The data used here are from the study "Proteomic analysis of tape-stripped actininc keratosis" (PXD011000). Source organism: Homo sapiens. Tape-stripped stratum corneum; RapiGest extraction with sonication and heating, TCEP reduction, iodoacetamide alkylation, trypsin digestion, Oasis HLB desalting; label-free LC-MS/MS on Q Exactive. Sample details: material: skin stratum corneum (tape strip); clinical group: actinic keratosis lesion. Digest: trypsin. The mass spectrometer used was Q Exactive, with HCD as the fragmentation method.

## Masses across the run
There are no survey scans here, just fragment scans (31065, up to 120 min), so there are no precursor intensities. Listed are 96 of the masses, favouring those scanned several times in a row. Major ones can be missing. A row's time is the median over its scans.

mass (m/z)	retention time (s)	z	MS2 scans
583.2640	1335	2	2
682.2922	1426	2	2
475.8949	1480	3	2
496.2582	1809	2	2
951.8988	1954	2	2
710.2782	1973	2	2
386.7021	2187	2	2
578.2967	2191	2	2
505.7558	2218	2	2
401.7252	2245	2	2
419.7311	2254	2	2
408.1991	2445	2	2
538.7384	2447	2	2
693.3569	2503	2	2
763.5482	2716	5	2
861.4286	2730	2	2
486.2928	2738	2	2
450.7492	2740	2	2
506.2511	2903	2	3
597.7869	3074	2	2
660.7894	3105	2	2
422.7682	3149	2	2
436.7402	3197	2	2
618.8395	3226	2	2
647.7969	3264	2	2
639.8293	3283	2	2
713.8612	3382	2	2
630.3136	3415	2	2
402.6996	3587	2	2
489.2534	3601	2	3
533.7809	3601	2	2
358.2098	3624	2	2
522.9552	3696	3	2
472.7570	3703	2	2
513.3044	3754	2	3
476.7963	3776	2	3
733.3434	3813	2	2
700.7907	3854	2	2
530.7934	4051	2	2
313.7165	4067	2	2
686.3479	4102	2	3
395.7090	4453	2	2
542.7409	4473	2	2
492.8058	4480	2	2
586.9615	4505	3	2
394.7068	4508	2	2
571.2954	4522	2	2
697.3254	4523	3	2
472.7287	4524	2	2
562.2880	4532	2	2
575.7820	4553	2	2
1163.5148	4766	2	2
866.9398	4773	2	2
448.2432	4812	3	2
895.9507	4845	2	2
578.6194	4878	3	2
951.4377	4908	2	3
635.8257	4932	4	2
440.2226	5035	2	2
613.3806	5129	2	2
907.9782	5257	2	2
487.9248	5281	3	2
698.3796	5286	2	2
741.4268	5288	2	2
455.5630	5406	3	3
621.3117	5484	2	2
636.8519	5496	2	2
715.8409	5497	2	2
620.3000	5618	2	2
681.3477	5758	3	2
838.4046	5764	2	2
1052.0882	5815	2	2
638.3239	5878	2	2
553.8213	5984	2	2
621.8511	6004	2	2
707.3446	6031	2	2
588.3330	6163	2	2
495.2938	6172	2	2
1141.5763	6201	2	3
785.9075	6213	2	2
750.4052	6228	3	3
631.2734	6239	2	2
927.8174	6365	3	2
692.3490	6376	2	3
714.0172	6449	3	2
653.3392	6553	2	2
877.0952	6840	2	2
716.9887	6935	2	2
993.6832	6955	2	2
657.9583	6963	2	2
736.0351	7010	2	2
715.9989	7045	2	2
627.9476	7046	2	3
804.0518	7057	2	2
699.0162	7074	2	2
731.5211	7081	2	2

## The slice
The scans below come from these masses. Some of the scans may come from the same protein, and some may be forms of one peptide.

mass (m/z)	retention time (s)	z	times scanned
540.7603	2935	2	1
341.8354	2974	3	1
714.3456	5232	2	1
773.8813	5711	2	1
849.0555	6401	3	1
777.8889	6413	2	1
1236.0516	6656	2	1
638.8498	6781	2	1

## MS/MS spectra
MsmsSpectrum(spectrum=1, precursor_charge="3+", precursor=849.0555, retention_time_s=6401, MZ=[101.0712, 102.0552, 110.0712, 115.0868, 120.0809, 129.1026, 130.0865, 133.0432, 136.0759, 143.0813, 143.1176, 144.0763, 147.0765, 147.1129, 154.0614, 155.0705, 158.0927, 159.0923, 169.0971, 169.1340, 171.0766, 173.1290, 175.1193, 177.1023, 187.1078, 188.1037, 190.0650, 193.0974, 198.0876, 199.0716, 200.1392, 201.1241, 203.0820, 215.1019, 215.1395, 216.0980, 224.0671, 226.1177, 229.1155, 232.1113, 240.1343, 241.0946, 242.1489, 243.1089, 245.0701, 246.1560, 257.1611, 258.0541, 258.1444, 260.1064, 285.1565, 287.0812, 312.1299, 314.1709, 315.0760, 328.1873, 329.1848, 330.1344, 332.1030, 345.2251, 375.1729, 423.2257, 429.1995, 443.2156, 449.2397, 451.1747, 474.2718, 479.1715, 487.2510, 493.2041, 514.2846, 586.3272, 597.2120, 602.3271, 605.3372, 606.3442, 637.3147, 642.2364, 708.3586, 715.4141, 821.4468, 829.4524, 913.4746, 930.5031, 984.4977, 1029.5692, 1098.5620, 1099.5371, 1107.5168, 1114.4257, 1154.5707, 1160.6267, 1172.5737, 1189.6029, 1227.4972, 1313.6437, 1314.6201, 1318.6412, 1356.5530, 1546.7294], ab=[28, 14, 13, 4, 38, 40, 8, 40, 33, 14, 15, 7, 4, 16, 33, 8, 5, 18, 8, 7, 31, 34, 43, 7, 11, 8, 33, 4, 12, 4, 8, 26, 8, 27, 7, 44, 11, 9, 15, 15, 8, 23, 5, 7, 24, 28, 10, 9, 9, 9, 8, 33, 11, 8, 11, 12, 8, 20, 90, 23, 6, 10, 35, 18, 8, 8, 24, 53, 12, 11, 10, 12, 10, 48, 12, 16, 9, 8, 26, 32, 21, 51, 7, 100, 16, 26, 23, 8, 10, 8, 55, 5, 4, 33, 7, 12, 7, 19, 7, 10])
Peak labels: y1 175.12, y2 246.16, y3 345.23, y4 474.27, y5 602.33, y6 715.41, y7 829.45, y8 930.50, y9 1029.57, y10 1189.60, y11 1318.64, b2 332.10, b3 479.17, b4 642.24, b8 1114.43, b10 1356.55, y1-NH3 158.09, y8-NH3 913.47, y10-NH3 1172.57, b2-NH3 315.08, a1 190.07, a3 451.17, int. VT-CO 173.13, int. TN-CO 188.10, int. TN-H2O 198.09, int. VT 201.12, int. TN 216.10, int. C(+57.02)V-CO 232.11, int. LQ 242.15, int. C(+57.02)V 260.11, int. TNL 329.18, imm(Q) 101.07, imm(E) 102.06, imm(F) 120.08, imm(C(cam)) 133.04, imm(Y) 136.08
Assignment: (+57.02)-C(+57.02)NFYDNKDLEC(+57.02)VTNLQEVAR
ID confidence: medium, 75%
Other contenders: something else (very low, 25%)
Source protein: Lysosomal protective protein (CTSA, P10619), if the peptide is right

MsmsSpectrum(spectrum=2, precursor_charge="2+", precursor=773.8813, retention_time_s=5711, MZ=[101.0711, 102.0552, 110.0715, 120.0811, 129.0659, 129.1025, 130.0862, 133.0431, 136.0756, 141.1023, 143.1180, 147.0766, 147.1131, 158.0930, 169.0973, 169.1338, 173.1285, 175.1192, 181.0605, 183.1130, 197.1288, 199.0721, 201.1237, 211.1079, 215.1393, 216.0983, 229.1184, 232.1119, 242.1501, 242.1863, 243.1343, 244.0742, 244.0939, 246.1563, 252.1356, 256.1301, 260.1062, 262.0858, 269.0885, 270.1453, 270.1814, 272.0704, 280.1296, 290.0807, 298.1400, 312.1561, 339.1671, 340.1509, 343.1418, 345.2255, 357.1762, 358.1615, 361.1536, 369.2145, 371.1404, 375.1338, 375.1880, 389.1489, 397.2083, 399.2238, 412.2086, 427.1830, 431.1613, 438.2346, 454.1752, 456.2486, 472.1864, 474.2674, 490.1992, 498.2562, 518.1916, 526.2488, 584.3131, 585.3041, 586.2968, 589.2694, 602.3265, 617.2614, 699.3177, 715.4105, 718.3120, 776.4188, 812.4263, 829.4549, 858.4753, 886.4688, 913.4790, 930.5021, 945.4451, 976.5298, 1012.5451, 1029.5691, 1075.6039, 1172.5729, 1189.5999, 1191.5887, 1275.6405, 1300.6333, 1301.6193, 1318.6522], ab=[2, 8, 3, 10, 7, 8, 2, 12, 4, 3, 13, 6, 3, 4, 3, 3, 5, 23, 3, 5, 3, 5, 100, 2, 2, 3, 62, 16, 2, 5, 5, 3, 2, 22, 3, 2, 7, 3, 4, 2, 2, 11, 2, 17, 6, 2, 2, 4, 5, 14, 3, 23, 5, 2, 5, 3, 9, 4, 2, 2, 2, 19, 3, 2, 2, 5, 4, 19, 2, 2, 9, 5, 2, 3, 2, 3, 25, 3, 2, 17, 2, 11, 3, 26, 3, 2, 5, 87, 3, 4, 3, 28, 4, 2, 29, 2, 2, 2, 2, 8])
Peak labels: y1 175.12, y2 246.16, y3 345.23, y4 474.27, y5 602.33, y6 715.41, y7 829.45, y8 930.50, y9 1029.57, y10 1189.60, y11 1318.65, b2 229.12, b3 358.16, b4 518.19, b5 617.26, b6 718.31, b8 945.45, y1-NH3 158.09, y5-H2O 584.31, y5-NH3 585.30, y7-NH3 812.43, y8-NH3 913.48, y9-NH3 1012.55, y10-NH3 1172.57, y10-H2O(2+) 586.30, y11-H2O 1300.63, b2-H2O 211.11, b3-H2O 340.15, a2 201.12, a4 490.20, a5 589.27, int. LE-CO 215.14, int. TN 216.10, int. C(+57.02)V-CO 232.11, int. LQ 242.15, int. LE 243.13, int. C(+57.02)V 260.11, int. EC(+57.02)-CO 262.09, int. EC(+57.02)-H2O 272.07, int. EC(+57.02) 290.08, int. QEV-H2O 339.17, int. C(+57.02)VT-H2O 343.14, int. QEV 357.18, int. C(+57.02)VT 361.15, int. EC(+57.02)V-H2O 371.14, int. EC(+57.02)V 389.15, imm(Q) 101.07, imm(E) 102.06, imm(C(cam)) 133.04
Assignment: DLEC(+57.02)VTNLQEVAR
ID confidence: high, 99%
Source protein: Lysosomal protective protein (CTSA, P10619)

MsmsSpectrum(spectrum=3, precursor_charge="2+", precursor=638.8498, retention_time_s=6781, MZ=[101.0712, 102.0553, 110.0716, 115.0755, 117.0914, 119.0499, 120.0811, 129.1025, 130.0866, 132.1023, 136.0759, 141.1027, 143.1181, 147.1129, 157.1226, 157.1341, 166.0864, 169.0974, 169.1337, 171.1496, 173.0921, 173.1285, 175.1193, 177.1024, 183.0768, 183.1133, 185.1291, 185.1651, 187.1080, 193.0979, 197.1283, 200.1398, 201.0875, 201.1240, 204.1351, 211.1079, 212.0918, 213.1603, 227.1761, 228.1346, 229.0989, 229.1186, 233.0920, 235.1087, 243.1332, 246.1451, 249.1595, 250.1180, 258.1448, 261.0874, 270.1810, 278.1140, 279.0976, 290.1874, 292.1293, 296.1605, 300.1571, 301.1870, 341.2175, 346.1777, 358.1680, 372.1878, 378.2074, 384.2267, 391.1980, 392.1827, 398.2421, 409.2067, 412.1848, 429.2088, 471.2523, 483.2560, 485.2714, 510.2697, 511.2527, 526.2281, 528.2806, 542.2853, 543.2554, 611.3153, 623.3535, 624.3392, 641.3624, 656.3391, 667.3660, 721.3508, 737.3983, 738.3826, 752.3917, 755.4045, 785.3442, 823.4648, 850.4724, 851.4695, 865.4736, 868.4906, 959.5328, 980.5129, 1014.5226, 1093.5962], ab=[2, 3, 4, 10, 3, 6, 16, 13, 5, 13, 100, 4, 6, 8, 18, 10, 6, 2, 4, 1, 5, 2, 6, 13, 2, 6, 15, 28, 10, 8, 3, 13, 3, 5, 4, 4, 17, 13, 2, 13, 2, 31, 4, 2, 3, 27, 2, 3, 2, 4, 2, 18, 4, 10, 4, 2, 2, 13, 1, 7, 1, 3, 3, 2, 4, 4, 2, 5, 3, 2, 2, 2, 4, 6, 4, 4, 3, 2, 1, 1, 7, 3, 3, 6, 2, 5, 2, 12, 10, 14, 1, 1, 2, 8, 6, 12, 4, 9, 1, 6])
Peak labels: y1 132.10, y2 246.15, y3 409.21, b2 213.16, b3 270.18, b4 384.23, b5 471.25, b6 528.28, b7 641.36, b8 755.40, b9 868.49, y2-H2O 228.13, y2-NH3 229.12, y3-H2O 391.20, y3-NH3 392.18, b6-H2O 510.27, b6-NH3 511.25, b7-H2O 623.35, b7-NH3 624.34, b8-H2O 737.40, b8-NH3 738.38, b9-H2O 850.47, b9-NH3 851.47, b10-NH3 1014.52, a2 185.17, int. YN-CO 250.12, int. SGL 258.14, int. YN 278.11, int. LNI 341.22, int. NSGL 372.19, int. GLNI 398.24, imm(Y) 136.08
Assignment: IVGNSGLNIYNL
ID confidence: high, 99%
Source protein: Lysosomal protective protein (CTSA, P10619)

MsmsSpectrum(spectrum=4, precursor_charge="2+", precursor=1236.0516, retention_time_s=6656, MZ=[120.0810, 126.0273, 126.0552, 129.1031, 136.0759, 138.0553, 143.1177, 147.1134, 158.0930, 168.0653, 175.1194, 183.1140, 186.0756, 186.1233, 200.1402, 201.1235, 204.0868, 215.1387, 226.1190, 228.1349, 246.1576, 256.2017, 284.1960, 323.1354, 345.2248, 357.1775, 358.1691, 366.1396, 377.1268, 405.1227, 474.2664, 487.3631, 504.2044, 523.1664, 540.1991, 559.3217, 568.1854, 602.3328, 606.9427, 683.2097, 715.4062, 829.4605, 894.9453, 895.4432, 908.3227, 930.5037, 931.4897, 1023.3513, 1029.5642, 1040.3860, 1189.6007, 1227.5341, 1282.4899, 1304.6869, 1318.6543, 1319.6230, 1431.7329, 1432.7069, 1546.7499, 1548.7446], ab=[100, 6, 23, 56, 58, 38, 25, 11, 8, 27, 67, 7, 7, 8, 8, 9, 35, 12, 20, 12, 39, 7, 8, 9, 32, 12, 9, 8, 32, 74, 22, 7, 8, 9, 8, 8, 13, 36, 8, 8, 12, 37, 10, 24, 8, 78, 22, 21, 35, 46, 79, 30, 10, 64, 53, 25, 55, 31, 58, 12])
Against scan 2, this peptide measures about 924.34 Da heavier. The peaks in common include that scan's y4, y5, y6, y7, y8, y9, y10 and y11. Shifted by that mass: scan 2's b3 to 1282.49 (b10 here).
Peak labels: y1 175.12, y2 246.16, y3 345.22, y4 474.27, y5 602.33, y6 715.41, y7 829.46, y8 930.50, y9 1029.56, y10 1189.60, y11 1318.65, y12 1431.73, y13 1546.75, y15(2+) 894.95, b3 405.12, b4 568.19, b5 683.21, b8 1040.39, b10 1282.49, y1-NH3 158.09, b7-NH3 908.32, b8-NH3 1023.35, a3 377.13, precursor-NH3(2+) 1227.53, int. VT-H2O 183.11, int. NL-CO 200.14, int. VT 201.12, int. NL 228.13, int. QEV 357.18, imm(F) 120.08, imm(Y) 136.08
Assignment: C(+57.02)N(-17.03)FYDNKDLEC(+57.02)VTNLQEVAR
ID confidence: medium, 75%
Other contenders: something else (very low, 25%)
Source protein: Lysosomal protective protein (CTSA, P10619), if the peptide is right

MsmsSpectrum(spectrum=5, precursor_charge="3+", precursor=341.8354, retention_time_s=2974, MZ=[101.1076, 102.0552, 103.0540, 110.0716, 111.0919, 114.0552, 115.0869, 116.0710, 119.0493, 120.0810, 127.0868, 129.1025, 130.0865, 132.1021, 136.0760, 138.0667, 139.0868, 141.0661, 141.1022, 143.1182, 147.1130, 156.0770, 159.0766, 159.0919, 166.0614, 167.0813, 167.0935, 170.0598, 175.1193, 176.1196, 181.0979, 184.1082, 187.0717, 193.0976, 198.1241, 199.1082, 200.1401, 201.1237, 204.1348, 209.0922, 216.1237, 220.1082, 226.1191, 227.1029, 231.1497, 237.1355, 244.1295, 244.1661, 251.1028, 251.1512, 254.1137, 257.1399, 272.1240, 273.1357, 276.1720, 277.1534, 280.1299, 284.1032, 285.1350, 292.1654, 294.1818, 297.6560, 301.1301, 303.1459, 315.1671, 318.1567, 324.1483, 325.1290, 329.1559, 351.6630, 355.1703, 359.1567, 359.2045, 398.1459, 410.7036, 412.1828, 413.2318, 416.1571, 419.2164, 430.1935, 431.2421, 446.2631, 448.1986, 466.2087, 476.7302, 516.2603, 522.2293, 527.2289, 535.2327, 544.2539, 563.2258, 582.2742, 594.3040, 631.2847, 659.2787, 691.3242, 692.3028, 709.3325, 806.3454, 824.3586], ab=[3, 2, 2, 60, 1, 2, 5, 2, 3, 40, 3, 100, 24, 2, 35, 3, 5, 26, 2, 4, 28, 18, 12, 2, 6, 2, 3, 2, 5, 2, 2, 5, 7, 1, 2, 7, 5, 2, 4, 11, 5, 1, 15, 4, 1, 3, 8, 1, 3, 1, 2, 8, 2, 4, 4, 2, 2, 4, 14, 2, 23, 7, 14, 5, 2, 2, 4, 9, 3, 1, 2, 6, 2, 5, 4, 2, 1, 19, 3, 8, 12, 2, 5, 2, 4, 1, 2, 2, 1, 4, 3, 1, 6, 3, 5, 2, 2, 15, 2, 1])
Peak labels: y1 147.11, y2 294.18, y3 431.24, y3(2+) 216.12, y4 594.30, y4(2+) 297.66, y5 709.33, y5(2+) 355.17, y6(2+) 419.22, y7(2+) 476.73, y7(3+) 318.16, b2 187.07, b3 315.17, b4 430.19, y1-H2O 129.10, y1-NH3 130.09, y2-H2O 276.17, y2-NH3 277.15, y3-H2O 413.23, y5-H2O 691.32, y5-NH3 692.30, y6-NH3(2+) 410.70, b4-H2O 412.18, a2 159.08, int. DK 244.13, int. HF-CO 257.14, int. YH-CO 273.14, int. HF 285.14, int. YH 301.13, int. DKD 359.16, int. DYH 416.16, int. YHF 448.20, int. KDYH 544.25, int. DYHF 563.23, imm(K) 101.11, imm(H) 110.07, imm(F) 120.08, imm(Y) 136.08
Assignment: ADKDYHFK
ID confidence: high, 99%
Source protein: Nucleophosmin (NPM1, P06748)

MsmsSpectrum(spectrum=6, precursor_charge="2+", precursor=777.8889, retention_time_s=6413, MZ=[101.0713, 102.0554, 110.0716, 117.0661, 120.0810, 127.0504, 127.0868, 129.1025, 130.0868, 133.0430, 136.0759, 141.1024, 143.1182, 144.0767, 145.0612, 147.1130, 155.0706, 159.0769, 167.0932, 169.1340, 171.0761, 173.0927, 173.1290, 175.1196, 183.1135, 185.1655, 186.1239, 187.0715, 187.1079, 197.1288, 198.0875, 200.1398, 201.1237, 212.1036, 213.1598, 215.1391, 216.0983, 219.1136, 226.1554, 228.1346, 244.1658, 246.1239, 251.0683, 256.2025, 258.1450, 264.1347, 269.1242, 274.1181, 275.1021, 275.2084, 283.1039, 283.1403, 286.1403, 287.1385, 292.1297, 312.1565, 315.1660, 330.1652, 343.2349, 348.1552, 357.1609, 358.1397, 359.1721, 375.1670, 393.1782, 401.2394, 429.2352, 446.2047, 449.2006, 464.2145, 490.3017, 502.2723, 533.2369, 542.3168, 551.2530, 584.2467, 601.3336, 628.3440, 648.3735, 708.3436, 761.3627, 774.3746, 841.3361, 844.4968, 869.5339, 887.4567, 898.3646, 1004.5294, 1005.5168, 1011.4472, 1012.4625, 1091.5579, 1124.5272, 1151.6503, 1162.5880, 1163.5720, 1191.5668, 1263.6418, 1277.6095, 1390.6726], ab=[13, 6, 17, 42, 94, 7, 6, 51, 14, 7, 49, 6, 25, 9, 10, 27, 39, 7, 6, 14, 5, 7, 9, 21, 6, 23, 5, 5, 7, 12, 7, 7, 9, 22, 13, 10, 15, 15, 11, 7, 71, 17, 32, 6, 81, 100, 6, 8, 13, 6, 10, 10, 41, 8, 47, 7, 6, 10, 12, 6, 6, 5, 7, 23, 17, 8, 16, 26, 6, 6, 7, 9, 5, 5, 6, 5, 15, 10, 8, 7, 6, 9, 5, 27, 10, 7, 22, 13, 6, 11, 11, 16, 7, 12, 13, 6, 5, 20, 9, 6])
Peak labels: y1 147.11, y2 244.17, y3 343.23, y4 490.30, y6 648.37, y8 844.50, y9 1004.53, y10 1091.56, y11 1162.59, y12 1263.64, b1 145.06, b2 292.13, b3 393.18, b4 464.21, b5 551.25, y1-H2O 129.10, y1-NH3 130.09, y2-H2O 226.16, b2-H2O 274.12, b3-H2O 375.17, b4-H2O 446.20, b5-H2O 533.24, a1 117.07, a2 264.13, int. VSA 258.15, int. C(+57.02)PV 357.16, int. PVSAFV 601.33, imm(F) 120.08, imm(C(cam)) 133.04
Assignment: (+57.02)-SFTASC(+57.02)PVSAFVPK
ID confidence: fairly high, 85%
Other contenders: something else (very low, 15%)
Source protein: Oxaloacetate tautomerase FAHD1, mitochondrial (FAHD1, Q6P587)

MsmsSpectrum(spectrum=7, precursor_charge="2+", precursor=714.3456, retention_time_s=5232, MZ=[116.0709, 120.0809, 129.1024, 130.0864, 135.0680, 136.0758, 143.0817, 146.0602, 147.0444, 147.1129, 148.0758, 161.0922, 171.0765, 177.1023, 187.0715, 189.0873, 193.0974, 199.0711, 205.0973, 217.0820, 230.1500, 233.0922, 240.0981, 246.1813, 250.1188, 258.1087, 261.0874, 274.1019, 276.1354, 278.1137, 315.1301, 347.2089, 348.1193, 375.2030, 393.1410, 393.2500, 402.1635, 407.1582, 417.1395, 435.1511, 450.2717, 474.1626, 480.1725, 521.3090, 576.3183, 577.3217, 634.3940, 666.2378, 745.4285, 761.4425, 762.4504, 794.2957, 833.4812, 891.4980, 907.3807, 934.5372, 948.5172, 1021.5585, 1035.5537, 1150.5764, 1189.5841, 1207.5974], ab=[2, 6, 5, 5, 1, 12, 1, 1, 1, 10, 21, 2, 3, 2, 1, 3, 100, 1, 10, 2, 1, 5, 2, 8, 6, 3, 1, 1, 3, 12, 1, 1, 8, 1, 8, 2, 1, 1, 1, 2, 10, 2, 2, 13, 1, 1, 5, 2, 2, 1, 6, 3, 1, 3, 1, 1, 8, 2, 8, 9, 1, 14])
Peak labels: y1 147.11, y2 246.18, y3 393.25, y4 450.27, y5 521.31, y6 634.39, y7 762.45, y8 891.50, y9 948.52, y10 1035.55, y11 1150.58, y12 1207.60, b2 278.11, b3 393.14, b4 480.17, b6 666.24, b7 794.30, b8 907.38, y1-H2O 129.10, y1-NH3 130.09, y7-NH3 745.43, y12-H2O 1189.58, a1 193.10, a2 250.12, int. GF-CO 177.10, int. GE 187.07, int. GF 205.10, int. EQ-H2O 240.10, int. EQ 258.11, int. SGE 274.10, int. AGF 276.14, int. GEQ 315.13, int. AGFV 375.20, int. SGEQ 402.16, imm(F) 120.08, imm(Y) 136.08
Assignment: (+57.02)-YGDSGEQIAGFVK
ID confidence: medium, 80%
Other contenders: something else (very low, 20%)
Source protein: Lysosomal protective protein (CTSA, P10619), if the peptide is right

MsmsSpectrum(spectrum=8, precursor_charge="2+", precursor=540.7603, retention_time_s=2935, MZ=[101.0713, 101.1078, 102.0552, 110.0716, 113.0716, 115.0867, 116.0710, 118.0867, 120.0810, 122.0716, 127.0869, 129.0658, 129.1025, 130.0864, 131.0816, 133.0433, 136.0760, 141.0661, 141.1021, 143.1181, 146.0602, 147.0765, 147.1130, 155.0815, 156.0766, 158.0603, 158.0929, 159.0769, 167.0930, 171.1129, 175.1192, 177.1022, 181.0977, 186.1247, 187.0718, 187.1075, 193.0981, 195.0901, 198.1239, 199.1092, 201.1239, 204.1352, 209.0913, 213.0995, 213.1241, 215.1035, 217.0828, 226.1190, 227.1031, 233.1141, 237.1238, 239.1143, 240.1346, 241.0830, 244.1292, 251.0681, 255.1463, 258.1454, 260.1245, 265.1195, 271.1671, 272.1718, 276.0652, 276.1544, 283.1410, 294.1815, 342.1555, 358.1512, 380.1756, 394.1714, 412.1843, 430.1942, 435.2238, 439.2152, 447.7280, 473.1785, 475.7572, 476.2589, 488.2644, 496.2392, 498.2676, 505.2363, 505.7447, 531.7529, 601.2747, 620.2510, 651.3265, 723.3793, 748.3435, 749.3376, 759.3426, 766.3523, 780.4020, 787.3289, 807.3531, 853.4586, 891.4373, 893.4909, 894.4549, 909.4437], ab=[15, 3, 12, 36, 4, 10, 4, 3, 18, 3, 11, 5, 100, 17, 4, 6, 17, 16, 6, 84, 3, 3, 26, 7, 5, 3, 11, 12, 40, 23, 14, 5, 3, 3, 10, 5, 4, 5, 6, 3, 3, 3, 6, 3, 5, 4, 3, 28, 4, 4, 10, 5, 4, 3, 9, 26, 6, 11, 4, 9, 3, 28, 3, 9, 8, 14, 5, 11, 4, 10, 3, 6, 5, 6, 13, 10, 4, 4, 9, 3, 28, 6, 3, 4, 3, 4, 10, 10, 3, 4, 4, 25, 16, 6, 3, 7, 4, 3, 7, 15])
Compared with scan 5, this peptide measures about 57.02 Da heavier. The peaks in common include that scan's b2, b4, y1 and y2. Moved by the same mass, divided by the ion's charge: that scan's y3 to 488.26, y4 to 651.33, y5 to 766.35, y6(2+) to 447.73, y7(2+) to 505.24.
Peak labels: y1 147.11, y2 294.18, y3 488.26, y4 651.33, y5 766.35, y6 894.45, y6(2+) 447.73, y7(2+) 505.24, b2 187.07, b4 430.19, b6(2+) 394.17, y1-H2O 129.10, y1-NH3 130.09, y5-H2O 748.34, y6-NH3(2+) 439.22, y7-H2O(2+) 496.24, b4-H2O 412.18, a2 159.08, precursor-H2O(2+) 531.75, int. DYH(+57.02) 473.18, int. KDYH(+57.02) 601.27, int. DYH(+57.02)F 620.25, imm(K) 101.11, imm(H) 110.07, imm(F) 120.08, imm(Y) 136.08
Assignment: ADKDYH(+57.02)FK
ID confidence: fairly high, 90%
Source protein: Nucleophosmin (NPM1, P06748)

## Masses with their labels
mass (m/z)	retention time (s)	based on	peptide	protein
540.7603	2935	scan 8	ADKDYH(+57.02)FK	NPM1
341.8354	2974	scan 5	ADKDYHFK	NPM1
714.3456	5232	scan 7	(+57.02)-YGDSGEQIAGFVK (uncertain)	CTSA, if the peptide is right
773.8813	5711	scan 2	DLEC(+57.02)VTNLQEVAR	CTSA
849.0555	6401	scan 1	(+57.02)-C(+57.02)NFYDNKDLEC(+57.02)VTNLQEVAR (uncertain)	CTSA, if the peptide is right
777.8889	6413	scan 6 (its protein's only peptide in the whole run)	(+57.02)-SFTASC(+57.02)PVSAFVPK	FAHD1 (rests on one peptide)
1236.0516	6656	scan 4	C(+57.02)N(-17.03)FYDNKDLEC(+57.02)VTNLQEVAR (uncertain)	CTSA, if the peptide is right
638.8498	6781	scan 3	IVGNSGLNIYNL	CTSA

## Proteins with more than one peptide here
- Scans 2 and 3: 2 peptides of Lysosomal protective protein (CTSA, P10619). These scans cover residues 253-277 of its 480 residues. Scans 1, 4 and 7 may belong here too.